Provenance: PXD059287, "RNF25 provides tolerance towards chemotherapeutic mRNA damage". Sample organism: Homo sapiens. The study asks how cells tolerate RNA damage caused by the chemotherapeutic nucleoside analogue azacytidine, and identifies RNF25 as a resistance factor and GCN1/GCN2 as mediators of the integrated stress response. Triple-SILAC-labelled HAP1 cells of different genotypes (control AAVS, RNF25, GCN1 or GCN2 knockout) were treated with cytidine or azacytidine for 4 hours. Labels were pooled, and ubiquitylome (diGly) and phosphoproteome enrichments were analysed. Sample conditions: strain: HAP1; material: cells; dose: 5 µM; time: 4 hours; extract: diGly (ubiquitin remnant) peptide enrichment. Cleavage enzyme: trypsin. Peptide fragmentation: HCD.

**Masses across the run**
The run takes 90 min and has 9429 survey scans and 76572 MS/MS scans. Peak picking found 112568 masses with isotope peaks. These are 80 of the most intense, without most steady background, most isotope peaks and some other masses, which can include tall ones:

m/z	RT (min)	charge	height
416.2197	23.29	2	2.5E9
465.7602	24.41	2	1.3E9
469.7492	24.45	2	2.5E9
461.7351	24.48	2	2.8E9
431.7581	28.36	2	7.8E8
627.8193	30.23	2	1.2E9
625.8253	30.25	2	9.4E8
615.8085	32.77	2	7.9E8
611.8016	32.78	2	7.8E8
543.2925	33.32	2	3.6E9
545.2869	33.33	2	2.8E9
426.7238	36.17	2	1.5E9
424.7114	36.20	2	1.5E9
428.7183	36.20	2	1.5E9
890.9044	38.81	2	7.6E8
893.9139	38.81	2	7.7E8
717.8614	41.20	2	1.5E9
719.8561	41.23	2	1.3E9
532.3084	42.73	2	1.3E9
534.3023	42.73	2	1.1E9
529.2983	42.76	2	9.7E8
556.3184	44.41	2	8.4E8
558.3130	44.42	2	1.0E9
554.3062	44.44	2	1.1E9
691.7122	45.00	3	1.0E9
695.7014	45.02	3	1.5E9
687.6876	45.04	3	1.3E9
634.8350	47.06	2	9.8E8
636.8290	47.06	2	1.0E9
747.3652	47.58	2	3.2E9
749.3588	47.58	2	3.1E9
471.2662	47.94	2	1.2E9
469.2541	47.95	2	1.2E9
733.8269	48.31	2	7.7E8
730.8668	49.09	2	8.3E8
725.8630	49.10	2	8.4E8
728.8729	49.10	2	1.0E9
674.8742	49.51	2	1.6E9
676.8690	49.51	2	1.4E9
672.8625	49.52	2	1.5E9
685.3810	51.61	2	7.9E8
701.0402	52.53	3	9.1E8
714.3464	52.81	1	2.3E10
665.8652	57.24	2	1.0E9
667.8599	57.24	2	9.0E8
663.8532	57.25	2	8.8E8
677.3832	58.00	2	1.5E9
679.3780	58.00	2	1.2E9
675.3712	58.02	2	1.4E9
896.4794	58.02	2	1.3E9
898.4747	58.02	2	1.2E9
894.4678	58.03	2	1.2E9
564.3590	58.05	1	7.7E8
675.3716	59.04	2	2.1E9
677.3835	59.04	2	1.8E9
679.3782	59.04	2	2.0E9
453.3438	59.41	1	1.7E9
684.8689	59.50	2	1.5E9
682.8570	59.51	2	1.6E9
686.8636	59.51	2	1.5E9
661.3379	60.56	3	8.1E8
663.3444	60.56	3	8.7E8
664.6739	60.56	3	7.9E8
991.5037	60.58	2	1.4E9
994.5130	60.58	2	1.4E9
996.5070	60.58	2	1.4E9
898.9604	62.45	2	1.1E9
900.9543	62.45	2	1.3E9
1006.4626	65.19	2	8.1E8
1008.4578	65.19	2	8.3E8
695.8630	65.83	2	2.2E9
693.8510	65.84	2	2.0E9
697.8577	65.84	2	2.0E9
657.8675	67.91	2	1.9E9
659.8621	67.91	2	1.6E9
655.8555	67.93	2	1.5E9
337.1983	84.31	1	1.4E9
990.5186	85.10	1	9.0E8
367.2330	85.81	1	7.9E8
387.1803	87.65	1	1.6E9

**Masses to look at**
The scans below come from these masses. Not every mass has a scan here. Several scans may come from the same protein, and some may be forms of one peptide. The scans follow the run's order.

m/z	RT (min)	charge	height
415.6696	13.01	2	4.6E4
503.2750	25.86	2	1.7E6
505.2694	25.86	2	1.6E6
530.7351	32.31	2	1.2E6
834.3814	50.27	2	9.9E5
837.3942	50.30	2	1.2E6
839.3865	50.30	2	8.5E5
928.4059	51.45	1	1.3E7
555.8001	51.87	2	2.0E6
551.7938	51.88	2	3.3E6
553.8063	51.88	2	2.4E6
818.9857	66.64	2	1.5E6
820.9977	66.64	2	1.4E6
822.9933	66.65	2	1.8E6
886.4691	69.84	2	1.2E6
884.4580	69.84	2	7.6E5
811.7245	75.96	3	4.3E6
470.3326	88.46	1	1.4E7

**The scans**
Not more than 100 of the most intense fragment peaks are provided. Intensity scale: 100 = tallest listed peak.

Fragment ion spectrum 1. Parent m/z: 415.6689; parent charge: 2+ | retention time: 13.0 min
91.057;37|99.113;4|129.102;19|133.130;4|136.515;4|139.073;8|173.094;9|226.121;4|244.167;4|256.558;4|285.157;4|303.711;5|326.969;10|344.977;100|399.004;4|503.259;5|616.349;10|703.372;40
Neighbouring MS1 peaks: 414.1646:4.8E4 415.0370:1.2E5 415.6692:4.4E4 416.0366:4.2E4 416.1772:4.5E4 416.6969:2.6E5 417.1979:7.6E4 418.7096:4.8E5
Shortlist: no reliable match

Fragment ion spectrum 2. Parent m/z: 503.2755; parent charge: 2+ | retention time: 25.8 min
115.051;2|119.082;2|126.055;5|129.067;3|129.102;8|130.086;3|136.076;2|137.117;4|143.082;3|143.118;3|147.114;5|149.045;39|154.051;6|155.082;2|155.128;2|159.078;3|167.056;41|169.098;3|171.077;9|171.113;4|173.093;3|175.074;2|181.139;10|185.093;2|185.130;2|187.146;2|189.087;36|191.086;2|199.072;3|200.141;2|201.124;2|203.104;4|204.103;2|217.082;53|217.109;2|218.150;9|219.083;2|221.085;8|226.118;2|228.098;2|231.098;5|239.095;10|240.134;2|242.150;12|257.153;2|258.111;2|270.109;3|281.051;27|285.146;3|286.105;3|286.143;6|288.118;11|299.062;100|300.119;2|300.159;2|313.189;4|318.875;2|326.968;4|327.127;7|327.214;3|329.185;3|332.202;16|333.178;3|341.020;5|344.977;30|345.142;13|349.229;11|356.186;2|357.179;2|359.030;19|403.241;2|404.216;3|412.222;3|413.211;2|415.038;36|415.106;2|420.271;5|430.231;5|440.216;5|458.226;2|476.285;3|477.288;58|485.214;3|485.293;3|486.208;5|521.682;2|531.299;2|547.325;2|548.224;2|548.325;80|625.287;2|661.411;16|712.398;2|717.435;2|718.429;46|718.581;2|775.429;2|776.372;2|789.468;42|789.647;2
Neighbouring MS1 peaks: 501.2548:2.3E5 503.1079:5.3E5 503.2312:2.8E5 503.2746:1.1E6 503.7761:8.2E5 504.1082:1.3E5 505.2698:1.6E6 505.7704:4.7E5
Shortlist:
1. SEAGLAGAPAR(+6) [near certain, 99%]
Labelled peaks:
129.067 → int. AG
143.118 → int. GL-CO
169.098 → int. AP
171.113 → int. GL
181.139 → y1
185.130 → int. LA
189.087 → a2
199.072 → b2-H2O
217.082 → b2
226.118 → int. GAP
240.134 → int. APA
242.150 → int. AGL
270.109 → b3-H2O
288.118 → b3
313.189 → int. AGLA
327.127 → b4-H2O
332.202 → y3-NH3
345.142 → b4
349.229 → y3
403.241 → y4-NH3
420.271 → y4
430.231 → a5
440.216 → b5-H2O
458.226 → b5
477.288 → y5
531.299 → y6-NH3
548.325 → y6
661.411 → y7
718.429 → y8
789.468 → y9

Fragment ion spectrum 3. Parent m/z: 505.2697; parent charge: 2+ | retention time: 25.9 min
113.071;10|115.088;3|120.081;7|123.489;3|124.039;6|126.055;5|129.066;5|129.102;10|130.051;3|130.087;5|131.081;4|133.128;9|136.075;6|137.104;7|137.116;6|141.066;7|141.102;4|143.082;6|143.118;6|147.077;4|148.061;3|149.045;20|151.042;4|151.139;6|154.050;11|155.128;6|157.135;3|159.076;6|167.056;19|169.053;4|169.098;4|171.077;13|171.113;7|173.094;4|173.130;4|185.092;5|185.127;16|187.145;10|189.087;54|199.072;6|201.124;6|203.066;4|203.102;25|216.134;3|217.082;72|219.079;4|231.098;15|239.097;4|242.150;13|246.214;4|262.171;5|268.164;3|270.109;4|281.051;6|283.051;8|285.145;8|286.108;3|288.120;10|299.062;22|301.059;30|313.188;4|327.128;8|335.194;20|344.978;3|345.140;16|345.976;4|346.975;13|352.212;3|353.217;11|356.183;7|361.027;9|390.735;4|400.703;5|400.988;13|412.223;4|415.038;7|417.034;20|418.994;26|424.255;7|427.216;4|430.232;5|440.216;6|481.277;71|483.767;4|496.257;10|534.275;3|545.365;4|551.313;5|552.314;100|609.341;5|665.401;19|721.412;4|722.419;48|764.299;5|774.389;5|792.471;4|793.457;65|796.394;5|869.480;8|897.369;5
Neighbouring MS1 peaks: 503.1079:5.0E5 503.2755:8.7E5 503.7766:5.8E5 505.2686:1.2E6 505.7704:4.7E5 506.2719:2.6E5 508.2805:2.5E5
Against scan 2, this peptide measures about 3.99 Da heavier. Recurring here: that scan's b2, b3 and b4. Shifted by that mass: scan 2's y1 to 185.127, y3 to 353.217, y4 to 424.255, y5 to 481.277, y6 to 552.314.
Shortlist:
1. SEAGLAGAPAR(+10) [near certain, 99%]
Labelled peaks:
129.066 → int. AG
141.102 → int. AP-CO
143.118 → int. GL-CO
169.098 → int. AP
171.113 → int. GL
185.127 → y1
189.087 → a2
199.072 → b2-H2O
217.082 → b2
242.150 → int. AGL
270.109 → b3-H2O
288.120 → b3
313.188 → int. AGLA
327.128 → b4-H2O
345.140 → b4
353.217 → y3
424.255 → y4
440.216 → b5-H2O
481.277 → y5
552.314 → y6
665.401 → y7
722.419 → y8
793.457 → y9

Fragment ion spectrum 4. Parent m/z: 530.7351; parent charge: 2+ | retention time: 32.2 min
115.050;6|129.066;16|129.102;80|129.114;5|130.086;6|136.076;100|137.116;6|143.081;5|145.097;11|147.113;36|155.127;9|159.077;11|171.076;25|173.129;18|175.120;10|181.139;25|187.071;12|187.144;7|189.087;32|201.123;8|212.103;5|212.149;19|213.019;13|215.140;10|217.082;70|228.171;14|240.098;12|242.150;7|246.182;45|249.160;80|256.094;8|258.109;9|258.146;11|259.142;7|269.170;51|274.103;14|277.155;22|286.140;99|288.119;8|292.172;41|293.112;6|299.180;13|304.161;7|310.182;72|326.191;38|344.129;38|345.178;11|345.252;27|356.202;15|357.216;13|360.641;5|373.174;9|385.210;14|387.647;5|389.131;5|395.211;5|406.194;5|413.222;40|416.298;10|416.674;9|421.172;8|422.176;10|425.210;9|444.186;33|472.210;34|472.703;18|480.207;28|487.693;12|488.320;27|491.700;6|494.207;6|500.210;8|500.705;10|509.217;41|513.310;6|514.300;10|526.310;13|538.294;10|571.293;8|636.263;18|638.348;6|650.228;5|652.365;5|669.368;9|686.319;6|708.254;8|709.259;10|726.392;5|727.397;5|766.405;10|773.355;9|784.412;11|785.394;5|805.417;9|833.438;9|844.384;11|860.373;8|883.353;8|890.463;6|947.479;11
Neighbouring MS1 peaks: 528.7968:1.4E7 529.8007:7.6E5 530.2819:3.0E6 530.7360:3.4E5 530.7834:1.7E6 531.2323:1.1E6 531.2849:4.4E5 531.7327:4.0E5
Shortlist:
1. TDASDVKPC[+125.0477] [very likely, 90%]
Labelled peaks:
189.087 → a2
217.082 → b2
288.119 → b3
344.129 → y2
480.207 → y8++
571.293 → y4
686.319 → y5
773.355 → y6
844.384 → y7

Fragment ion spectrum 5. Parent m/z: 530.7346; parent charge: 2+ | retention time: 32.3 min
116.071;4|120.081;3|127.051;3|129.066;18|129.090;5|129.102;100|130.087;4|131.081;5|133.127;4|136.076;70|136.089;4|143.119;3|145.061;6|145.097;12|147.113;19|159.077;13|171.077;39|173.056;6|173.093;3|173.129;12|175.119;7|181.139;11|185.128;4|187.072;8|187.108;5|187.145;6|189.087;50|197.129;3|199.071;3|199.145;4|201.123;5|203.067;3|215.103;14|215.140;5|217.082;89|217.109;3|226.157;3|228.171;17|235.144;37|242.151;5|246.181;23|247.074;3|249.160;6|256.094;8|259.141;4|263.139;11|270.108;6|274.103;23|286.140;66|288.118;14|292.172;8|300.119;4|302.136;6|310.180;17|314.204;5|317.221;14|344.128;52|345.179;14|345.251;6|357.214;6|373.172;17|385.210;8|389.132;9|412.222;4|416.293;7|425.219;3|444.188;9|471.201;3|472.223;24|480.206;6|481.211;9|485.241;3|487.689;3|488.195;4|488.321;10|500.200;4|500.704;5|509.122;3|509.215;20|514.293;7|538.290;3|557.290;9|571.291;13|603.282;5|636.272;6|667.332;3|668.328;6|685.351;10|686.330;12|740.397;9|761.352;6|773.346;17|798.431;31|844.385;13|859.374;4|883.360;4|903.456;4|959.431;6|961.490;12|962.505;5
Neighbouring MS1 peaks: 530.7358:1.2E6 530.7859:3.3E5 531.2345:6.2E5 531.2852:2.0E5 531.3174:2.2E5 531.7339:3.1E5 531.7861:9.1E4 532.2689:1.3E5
Same precursor as scan 4 and at about the same time. Recurring here: scan 4's b2, b3, y2, y4, y5, y6, y7 and y8++.
Shortlist:
1. TDASDVKPC[+125.0477] [very likely, 90%]
Labelled peaks:
189.087 → a2
199.071 → b2-H2O
217.082 → b2
247.074 → y1
256.094 → int. DAS-H2O
270.108 → b3-H2O
274.103 → int. DAS
288.118 → b3
302.136 → int. SDV
344.128 → y2
373.172 → int. ASDV
389.132 → int. DASD
471.201 → y8-H2O++
472.223 → y3
480.206 → y8++
571.291 → y4
686.330 → y5
773.346 → y6
844.385 → y7
959.431 → y8

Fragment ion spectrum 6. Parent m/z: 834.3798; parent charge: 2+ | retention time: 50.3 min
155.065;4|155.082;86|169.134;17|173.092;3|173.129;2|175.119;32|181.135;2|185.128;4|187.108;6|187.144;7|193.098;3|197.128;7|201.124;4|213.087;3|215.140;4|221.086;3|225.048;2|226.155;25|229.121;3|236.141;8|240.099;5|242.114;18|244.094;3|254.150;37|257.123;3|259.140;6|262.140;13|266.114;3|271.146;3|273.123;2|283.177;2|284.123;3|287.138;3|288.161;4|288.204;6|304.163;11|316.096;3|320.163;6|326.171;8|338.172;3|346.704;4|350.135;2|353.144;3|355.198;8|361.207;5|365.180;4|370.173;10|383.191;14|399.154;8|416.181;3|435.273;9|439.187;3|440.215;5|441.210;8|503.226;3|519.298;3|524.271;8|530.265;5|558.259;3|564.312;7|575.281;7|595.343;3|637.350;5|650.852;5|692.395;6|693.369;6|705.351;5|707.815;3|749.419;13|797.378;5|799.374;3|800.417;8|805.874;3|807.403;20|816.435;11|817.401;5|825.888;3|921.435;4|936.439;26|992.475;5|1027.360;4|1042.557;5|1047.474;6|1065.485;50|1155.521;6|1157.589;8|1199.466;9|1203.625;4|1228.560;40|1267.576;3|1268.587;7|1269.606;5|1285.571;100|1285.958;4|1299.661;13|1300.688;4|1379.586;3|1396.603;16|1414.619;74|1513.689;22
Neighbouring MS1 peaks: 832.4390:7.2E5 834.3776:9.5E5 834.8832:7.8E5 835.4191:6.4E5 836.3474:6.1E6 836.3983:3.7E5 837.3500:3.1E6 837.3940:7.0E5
Shortlist:
1. GPVEGYEENEEFLR [near certain, 99%]
Labelled peaks:
155.082 → b2
169.134 → int. PV-CO
175.119 → y1
197.128 → int. PV
201.124 → int. VE-CO
226.155 → a3
229.121 → int. VE
236.141 → b3-H2O
244.094 → int. EN
254.150 → b3
288.204 → y2
326.171 → int. PVE
350.135 → int. EGY
355.198 → a4
365.180 → b4-H2O
383.191 → b4
435.273 → y3
440.215 → b5
564.312 → y4
707.815 → y11++
805.874 → y13++
807.403 → y6
936.439 → y7
1047.474 → y8-H2O
1065.485 → y8
1228.560 → y9
1267.576 → y10-H2O
1285.571 → y10
1396.603 → y11-H2O
1414.619 → y11
1513.689 → y12

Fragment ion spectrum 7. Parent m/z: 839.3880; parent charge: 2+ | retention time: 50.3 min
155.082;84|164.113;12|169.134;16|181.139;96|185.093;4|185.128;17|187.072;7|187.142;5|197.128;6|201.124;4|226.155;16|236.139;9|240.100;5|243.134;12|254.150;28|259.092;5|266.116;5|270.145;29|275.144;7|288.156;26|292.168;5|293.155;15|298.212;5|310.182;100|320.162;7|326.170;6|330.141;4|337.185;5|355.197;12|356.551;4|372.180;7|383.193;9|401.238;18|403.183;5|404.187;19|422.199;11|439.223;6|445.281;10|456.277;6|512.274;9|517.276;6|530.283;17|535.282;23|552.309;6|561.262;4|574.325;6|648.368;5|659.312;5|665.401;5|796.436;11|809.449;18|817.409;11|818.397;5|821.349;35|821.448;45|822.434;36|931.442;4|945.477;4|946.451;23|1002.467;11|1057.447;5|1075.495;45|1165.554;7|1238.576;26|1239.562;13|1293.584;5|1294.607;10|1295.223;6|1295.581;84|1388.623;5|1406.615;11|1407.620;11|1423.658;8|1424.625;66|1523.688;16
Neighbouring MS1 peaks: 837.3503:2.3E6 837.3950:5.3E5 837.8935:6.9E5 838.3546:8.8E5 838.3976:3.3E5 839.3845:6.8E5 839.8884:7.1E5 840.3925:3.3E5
Compared with scan 6, this peptide measures about 10.02 Da heavier. Shared peaks include that scan's b2, b3 and b4. Moved by the same mass: that scan's y2 to 298.212, y3 to 445.281, y4 to 574.325, y6 to 817.409, y7 to 946.451.
Shortlist:
1. GPVEGYEENEEFLR(+10) [near certain, 99%]
Labelled peaks:
155.082 → b2
185.128 → y1
226.155 → a3
236.139 → b3-H2O
254.150 → b3
298.212 → y2
326.170 → int. PVE
355.197 → a4
383.193 → b4
422.199 → b5-H2O
445.281 → y3
574.325 → y4
817.409 → y6
946.451 → y7
1075.495 → y8
1295.581 → y10
1406.615 → y11-H2O
1407.620 → y11-H2O isotope
1424.625 → y11
1523.688 → y12

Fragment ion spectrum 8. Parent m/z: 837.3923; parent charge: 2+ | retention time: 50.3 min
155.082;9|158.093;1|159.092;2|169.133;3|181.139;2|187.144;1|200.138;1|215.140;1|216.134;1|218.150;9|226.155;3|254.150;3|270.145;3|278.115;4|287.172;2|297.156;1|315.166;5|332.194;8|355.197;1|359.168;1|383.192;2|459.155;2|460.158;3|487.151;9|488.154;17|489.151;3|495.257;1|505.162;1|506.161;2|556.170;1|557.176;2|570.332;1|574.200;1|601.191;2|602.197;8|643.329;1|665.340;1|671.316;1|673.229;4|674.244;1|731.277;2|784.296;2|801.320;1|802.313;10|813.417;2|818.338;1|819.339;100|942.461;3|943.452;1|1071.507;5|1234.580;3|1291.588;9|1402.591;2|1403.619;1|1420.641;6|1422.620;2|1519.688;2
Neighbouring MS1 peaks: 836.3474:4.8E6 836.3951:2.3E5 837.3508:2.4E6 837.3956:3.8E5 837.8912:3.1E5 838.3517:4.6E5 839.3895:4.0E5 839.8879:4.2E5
Relative to scan 6, the neutral mass is about 6.02 Da heavier. Recurring here: that scan's b2, b3 and b4. Shifted by that mass: that scan's y1 to 181.139, y4 to 570.332, y6 to 813.417, y7 to 942.461, y8 to 1071.507.
Shortlist:
1. GPVEGYEENEEFLR(+6) [near certain, 99%]
Labelled peaks:
155.082 → b2
181.139 → y1
226.155 → a3
254.150 → b3
355.197 → a4
383.192 → b4
570.332 → y4
813.417 → y6
942.461 → y7
1071.507 → y8
1234.580 → y9
1291.588 → y10
1403.619 → y11-NH3
1420.641 → y11
1519.688 → y12

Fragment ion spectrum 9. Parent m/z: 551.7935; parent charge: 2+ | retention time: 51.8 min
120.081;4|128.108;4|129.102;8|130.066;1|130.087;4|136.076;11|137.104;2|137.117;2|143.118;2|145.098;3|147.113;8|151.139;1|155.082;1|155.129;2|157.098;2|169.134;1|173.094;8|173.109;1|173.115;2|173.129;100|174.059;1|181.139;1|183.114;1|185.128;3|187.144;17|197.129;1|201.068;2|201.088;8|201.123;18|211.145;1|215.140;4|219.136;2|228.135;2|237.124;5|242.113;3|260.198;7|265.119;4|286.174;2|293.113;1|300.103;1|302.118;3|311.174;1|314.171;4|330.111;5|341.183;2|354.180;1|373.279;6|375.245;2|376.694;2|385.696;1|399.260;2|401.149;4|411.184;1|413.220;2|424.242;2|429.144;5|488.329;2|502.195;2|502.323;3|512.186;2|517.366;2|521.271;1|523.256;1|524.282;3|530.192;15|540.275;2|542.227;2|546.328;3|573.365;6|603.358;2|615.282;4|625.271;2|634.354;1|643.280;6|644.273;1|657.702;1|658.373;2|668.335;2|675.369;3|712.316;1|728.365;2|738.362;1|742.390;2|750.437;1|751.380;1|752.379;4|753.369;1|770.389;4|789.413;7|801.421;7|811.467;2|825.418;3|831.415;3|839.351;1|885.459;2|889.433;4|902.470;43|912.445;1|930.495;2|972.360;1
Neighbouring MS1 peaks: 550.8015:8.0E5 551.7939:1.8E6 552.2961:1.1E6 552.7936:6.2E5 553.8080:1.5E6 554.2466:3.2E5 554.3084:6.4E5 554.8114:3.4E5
Shortlist:
1. TVTC[+125.0477]AEILK [very likely, 90%]
Labelled peaks:
129.102 → y1-H2O
130.087 → y1-NH3
147.113 → y1
173.094 → int. AE-CO
173.129 → a2
183.114 → b2-H2O
201.088 → int. AE
201.123 → b2
260.198 → y2
300.103 → int. C[+125.0477]A
302.118 → int. TC[+125.0477]-CO
314.171 → int. AEI
330.111 → int. TC[+125.0477]
373.279 → y3
401.149 → int. TC[+125.0477]A
429.144 → int. C[+125.0477]AE
502.323 → y4
530.192 → int. TC[+125.0477]AE
542.227 → int. C[+125.0477]AEI
573.365 → y5
801.421 → y6
902.470 → y7

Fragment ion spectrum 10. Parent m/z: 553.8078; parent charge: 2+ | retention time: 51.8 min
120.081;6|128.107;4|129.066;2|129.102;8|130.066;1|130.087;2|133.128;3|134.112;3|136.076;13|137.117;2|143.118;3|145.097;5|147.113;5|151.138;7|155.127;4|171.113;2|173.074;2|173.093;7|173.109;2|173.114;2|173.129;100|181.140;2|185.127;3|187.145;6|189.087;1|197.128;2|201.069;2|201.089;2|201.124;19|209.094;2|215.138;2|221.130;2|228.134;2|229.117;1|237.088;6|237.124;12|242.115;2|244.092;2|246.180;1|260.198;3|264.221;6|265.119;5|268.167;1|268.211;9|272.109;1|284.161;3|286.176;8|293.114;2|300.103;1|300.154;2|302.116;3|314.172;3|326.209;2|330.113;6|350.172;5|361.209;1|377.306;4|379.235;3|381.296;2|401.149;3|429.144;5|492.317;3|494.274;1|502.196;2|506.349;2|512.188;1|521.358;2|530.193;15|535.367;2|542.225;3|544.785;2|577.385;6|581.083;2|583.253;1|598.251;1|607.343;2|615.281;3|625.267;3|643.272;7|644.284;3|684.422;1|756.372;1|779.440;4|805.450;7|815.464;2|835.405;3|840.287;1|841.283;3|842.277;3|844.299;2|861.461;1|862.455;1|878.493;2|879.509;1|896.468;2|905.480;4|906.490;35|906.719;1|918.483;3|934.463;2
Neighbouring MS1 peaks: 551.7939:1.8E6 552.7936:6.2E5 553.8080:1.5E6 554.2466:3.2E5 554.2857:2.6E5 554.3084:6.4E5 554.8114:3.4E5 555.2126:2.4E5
Relative to scan 9, this peptide measures about 4.03 Da heavier. Recurring here: scan 9's b2. Shifted by that mass: that scan's y1 to 151.138, y2 to 264.221, y3 to 377.306, y4 to 506.349, y5 to 577.385.
Shortlist:
1. TVTC[+125.0477]AEILK[+4.0251] [very likely, 90%]
Labelled peaks:
133.128 → y1-H2O
134.112 → y1-NH3
151.138 → y1
173.093 → int. AE-CO
173.129 → a2
201.089 → int. AE
201.124 → b2
264.221 → y2
272.109 → int. C[+125.0477]A-CO
284.161 → b3-H2O
300.103 → int. C[+125.0477]A
302.116 → int. TC[+125.0477]-CO
314.172 → int. AEI
330.113 → int. TC[+125.0477]
377.306 → y3
401.149 → int. TC[+125.0477]A
429.144 → int. C[+125.0477]AE
494.274 → y8-H2O++
506.349 → y4
530.193 → int. TC[+125.0477]AE
542.225 → int. C[+125.0477]AEI
577.385 → y5
583.253 → b5-H2O
805.450 → y6
906.490 → y7

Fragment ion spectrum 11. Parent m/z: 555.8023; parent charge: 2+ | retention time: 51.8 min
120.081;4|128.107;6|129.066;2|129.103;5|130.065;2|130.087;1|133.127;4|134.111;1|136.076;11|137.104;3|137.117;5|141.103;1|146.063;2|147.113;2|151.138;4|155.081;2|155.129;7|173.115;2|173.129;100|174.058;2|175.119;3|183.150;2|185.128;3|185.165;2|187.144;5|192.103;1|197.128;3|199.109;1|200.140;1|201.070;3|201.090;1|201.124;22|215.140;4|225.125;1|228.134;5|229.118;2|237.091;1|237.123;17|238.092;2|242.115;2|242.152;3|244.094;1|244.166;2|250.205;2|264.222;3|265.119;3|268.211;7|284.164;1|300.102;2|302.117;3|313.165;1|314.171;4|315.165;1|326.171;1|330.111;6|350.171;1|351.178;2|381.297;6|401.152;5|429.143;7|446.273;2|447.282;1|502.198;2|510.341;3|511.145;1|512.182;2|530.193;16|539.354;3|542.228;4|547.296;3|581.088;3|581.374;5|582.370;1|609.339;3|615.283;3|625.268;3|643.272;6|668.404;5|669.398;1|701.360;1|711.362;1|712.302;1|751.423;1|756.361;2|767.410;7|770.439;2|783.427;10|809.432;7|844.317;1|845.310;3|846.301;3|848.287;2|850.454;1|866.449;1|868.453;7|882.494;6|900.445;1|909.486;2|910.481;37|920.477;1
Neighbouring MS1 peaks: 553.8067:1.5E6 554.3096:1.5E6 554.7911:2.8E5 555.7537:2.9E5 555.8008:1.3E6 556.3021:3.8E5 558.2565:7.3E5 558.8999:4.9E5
Compared with scan 9, this peptide measures about 8.02 Da heavier. The peaks in common include scan 9's b2. Shifted by that mass: that scan's y1 to 155.129, y2 to 268.211, y3 to 381.297, y4 to 510.341, y5 to 581.374.
Shortlist:
1. TVTC[+125.0477]AEILK[+8.0142] [very likely, 90%]
Labelled peaks:
137.117 → y1-H2O
155.129 → y1
173.129 → a2
201.124 → b2
268.211 → y2
284.164 → b3-H2O
300.102 → int. C[+125.0477]A
302.117 → int. TC[+125.0477]-CO
314.171 → int. AEI
330.111 → int. TC[+125.0477]
381.297 → y3
401.152 → int. TC[+125.0477]A
429.143 → int. C[+125.0477]AE
510.341 → y4
530.193 → int. TC[+125.0477]AE
542.228 → int. C[+125.0477]AEI
547.296 → prec-NH3++
581.374 → y5
712.302 → b6-H2O
809.432 → y6
910.481 → y7

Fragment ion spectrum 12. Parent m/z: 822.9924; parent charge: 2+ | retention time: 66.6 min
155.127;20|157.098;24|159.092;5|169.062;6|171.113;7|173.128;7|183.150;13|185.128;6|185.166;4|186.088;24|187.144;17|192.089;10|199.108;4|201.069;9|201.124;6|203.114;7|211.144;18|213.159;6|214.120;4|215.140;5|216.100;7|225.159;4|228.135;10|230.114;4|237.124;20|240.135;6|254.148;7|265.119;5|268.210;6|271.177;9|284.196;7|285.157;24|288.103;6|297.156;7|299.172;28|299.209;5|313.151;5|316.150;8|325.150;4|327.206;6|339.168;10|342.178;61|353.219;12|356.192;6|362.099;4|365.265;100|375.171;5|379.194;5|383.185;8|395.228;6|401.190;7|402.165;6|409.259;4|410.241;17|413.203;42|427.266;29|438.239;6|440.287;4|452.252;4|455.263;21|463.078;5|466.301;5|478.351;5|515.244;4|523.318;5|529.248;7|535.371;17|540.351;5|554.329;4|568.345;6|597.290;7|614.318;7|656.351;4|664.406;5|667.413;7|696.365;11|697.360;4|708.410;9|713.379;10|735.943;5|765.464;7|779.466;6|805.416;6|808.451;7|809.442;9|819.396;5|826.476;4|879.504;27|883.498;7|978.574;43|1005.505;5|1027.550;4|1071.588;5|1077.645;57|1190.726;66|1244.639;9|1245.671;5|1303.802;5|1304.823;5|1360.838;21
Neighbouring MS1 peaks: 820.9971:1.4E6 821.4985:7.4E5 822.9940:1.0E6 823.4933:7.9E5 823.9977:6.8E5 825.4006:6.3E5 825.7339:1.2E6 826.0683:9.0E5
Shortlist:
1. GVQGIIVVNTEGIPIK(+8) [near certain, 99%]
Labelled peaks:
155.127 → y1
157.098 → b2
171.113 → int. GI
183.150 → int. IP-CO
185.166 → int. IV-CO
186.088 → int. QG
211.144 → int. IP
213.159 → int. IV
214.120 → int. VN
216.100 → int. NT
228.135 → int. VQ
268.210 → y2
284.196 → int. GII
285.157 → b3
299.172 → int. QGI
325.150 → b4-NH3
342.178 → b4
365.265 → y3
402.165 → int. NTEG
427.266 → a5
438.239 → b5-NH3
455.263 → b5
478.351 → y4
535.371 → y5
540.351 → a6
568.345 → b6
667.413 → b7
735.943 → y14-H2O++
765.464 → y7
879.504 → y8
978.574 → y9
1077.645 → y10
1190.726 → y11
1303.802 → y12
1360.838 → y13

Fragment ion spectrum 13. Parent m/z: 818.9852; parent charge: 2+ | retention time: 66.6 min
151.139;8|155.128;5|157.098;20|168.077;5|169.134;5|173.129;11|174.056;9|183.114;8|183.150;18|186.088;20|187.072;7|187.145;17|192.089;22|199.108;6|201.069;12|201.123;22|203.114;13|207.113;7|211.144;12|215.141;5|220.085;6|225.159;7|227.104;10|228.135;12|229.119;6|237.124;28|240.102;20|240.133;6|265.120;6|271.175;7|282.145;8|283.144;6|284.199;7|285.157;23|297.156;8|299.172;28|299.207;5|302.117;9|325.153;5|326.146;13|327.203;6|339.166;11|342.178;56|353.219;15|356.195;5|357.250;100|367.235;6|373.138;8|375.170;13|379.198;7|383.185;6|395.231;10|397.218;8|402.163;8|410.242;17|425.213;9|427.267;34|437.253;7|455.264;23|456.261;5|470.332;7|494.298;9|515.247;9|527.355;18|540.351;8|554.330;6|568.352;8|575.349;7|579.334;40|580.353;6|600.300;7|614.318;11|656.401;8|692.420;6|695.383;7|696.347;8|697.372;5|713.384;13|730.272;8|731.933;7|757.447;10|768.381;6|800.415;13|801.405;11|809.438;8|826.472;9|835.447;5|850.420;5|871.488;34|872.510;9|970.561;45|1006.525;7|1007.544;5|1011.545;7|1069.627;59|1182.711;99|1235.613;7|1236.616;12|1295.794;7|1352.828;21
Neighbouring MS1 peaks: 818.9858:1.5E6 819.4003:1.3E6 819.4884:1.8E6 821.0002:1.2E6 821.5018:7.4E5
Relative to scan 12, this peptide measures about 8.01 Da lighter. Recurring here: scan 12's b2, b3, b4, b5 and b6. Shifted by that mass: scan 12's y3 to 357.250, y4 to 470.332, y5 to 527.355, y7 to 757.447, y8 to 871.488.
Shortlist:
1. GVQGIIVVNTEGIPIK [near certain, 99%]
Labelled peaks:
157.098 → b2
183.150 → int. IP-CO
186.088 → int. QG
187.072 → int. EG
211.144 → int. IP
228.135 → int. VQ
284.199 → int. GII
285.157 → b3
299.172 → int. QGI
325.153 → b4-NH3
342.178 → b4
357.250 → y3
402.163 → int. NTEG
427.267 → a5
437.253 → b5-H2O
455.264 → b5
470.332 → y4
527.355 → y5
540.351 → a6
568.352 → b6
656.401 → y6
731.933 → y14-H2O++
757.447 → y7
871.488 → y8
970.561 → y9
1069.627 → y10
1182.711 → y11
1295.794 → y12
1352.828 → y13

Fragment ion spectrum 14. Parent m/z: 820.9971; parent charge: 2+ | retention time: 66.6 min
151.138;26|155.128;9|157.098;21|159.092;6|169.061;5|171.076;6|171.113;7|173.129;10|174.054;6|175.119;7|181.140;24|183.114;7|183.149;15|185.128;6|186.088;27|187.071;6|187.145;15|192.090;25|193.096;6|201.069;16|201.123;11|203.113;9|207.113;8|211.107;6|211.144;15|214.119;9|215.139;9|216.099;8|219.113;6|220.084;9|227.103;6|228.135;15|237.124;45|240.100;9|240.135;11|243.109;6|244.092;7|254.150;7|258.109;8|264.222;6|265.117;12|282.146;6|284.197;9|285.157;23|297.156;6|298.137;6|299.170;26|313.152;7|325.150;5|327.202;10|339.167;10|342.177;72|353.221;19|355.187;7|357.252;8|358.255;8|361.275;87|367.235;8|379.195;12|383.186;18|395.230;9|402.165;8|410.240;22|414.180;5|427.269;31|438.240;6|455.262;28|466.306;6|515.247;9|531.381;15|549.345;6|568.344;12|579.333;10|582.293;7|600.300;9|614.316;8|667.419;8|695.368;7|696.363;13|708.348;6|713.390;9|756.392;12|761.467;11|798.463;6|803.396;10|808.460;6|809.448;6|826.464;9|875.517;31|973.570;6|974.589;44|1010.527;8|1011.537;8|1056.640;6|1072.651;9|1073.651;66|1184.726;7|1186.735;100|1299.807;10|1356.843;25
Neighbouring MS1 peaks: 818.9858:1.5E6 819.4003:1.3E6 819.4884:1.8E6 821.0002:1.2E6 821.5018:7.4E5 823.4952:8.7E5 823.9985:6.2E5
Compared with scan 13, the neutral mass is about 4.02 Da heavier. The peaks in common include scan 13's b2, b3, b4, b5 and b6. Moved by the same mass: scan 13's y3 to 361.275, y5 to 531.381, y7 to 761.467, y8 to 875.517, y9 to 974.589.
Shortlist:
1. GVQGIIVVNTEGIPIK(+4) [near certain, 99%]
Labelled peaks:
151.138 → y1
157.098 → b2
169.061 → int. EG-H2O
171.113 → int. GI
183.149 → int. IP-CO
186.088 → int. QG
187.071 → int. EG
211.144 → int. IP
214.119 → int. VN
216.099 → int. NT
228.135 → int. VQ
264.222 → y2
284.197 → int. GII
285.157 → b3
299.170 → int. QGI
325.150 → b4-NH3
342.177 → b4
361.275 → y3
402.165 → int. NTEG
427.269 → a5
438.240 → b5-NH3
455.262 → b5
531.381 → y5
568.344 → b6
667.419 → b7
761.467 → y7
875.517 → y8
974.589 → y9
1073.651 → y10
1186.735 → y11
1299.807 → y12
1356.843 → y13

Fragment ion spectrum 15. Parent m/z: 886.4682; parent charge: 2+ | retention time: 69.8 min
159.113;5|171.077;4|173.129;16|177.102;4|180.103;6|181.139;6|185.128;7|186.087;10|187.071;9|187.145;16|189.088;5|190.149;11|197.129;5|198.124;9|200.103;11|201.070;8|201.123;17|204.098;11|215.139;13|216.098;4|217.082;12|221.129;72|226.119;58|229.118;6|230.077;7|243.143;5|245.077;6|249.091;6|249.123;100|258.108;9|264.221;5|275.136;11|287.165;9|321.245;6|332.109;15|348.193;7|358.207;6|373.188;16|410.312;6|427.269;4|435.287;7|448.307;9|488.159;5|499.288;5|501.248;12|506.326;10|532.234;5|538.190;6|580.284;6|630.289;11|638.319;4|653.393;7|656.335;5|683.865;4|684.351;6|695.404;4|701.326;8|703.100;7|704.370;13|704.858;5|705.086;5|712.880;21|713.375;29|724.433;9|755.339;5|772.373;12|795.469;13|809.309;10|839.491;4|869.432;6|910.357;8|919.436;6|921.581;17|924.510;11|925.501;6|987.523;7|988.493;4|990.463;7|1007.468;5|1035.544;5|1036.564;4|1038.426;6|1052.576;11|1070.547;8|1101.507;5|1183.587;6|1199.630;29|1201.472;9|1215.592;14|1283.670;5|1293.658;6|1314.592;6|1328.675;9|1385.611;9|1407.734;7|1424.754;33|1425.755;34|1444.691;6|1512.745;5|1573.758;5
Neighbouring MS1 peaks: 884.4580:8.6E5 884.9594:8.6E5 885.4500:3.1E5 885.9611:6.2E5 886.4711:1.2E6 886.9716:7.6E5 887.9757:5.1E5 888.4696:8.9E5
Shortlist:
1. TFVPQFQEAAFANGK(+4)L [near certain, 99%]
Labelled peaks:
221.129 → a2
249.123 → b2
264.221 → y2
321.245 → y3
348.193 → b3
373.188 → int. PQF
435.287 → y4
501.248 → int. PQFQ
506.326 → y5
630.289 → int. PQFQE
653.393 → y6
701.326 → int. PQFQEA
704.370 → y13-NH3++
712.880 → y13++
713.375 → y13++ isotope
724.433 → y7
795.469 → y8
924.510 → y9
1035.544 → y10-NH3
1052.576 → y10
1199.630 → y11
1407.734 → y13-NH3
1424.754 → y13
1425.755 → y13 isotope

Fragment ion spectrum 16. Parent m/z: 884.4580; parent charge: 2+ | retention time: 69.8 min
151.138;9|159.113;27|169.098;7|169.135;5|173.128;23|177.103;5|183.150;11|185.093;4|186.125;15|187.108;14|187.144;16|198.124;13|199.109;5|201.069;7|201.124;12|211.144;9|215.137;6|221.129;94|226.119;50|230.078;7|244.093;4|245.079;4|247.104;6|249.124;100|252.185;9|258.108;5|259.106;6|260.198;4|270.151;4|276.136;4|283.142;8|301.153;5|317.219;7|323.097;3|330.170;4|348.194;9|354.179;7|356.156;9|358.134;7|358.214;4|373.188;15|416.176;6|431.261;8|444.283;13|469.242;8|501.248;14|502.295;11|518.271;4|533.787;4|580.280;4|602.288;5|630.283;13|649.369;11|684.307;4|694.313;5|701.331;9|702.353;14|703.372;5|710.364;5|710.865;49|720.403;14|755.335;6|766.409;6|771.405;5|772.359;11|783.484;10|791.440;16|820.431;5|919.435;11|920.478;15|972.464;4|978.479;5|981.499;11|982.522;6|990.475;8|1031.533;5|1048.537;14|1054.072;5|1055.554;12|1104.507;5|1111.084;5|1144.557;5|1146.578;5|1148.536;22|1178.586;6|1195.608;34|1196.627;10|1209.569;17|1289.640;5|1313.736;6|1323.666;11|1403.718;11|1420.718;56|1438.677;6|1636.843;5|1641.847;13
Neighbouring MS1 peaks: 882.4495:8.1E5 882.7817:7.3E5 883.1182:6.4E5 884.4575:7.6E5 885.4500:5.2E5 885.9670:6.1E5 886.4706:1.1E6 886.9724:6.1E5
Against scan 15, the neutral mass is about 4.02 Da lighter. Recurring here: that scan's b2 and b3. Shifted by that mass: scan 15's y2 to 260.198, y3 to 317.219, y4 to 431.261, y5 to 502.295, y6 to 649.369.
Shortlist:
1. TFVPQFQEAAFANGKL [near certain, 99%]
Labelled peaks:
186.125 → int. GK
198.124 → int. PQ-CO
221.129 → a2
226.119 → int. PQ
249.124 → b2
258.108 → int. QE
260.198 → y2
276.136 → int. QF
317.219 → y3
348.194 → b3
373.188 → int. PQF
431.261 → y4
501.248 → int. PQFQ
502.295 → y5
630.283 → int. PQFQE
649.369 → y6
702.353 → b6-H2O
703.372 → y7-NH3
710.865 → y13++
720.403 → y7
791.440 → y8
920.478 → y9
1031.533 → y10-NH3
1048.537 → y10
1178.586 → y11-NH3
1195.608 → y11
1323.666 → y12
1403.718 → y13-NH3
1420.718 → y13
1636.843 → b15

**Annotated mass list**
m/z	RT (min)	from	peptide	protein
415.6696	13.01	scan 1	unassigned	-
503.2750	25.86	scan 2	SEAGLAGAPAR(+6)	AP3S1
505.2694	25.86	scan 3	SEAGLAGAPAR(+10)	AP3S1
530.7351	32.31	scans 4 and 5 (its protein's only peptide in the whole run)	TDASDVKPC[+125.0477]	APOH (rests on one peptide)
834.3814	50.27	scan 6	GPVEGYEENEEFLR	TRMT112
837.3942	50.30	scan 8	GPVEGYEENEEFLR(+6)	TRMT112
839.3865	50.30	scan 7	GPVEGYEENEEFLR(+10)	TRMT112
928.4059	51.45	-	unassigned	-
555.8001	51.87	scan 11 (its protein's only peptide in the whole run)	TVTC[+125.0477]AEILK[+8.0142]	RPP25 (rests on one peptide)
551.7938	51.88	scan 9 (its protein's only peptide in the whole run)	TVTC[+125.0477]AEILK	RPP25 (rests on one peptide)
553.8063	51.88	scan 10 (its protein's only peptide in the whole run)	TVTC[+125.0477]AEILK[+4.0251]	RPP25 (rests on one peptide)
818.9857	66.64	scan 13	GVQGIIVVNTEGIPIK	DYNLRB1
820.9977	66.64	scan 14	GVQGIIVVNTEGIPIK(+4)	DYNLRB1
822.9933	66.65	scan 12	GVQGIIVVNTEGIPIK(+8)	DYNLRB1
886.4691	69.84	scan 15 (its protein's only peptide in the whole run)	TFVPQFQEAAFANGK(+4)L	BABAM2 (rests on one peptide)
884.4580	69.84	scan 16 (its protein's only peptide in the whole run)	TFVPQFQEAAFANGKL	BABAM2 (rests on one peptide)
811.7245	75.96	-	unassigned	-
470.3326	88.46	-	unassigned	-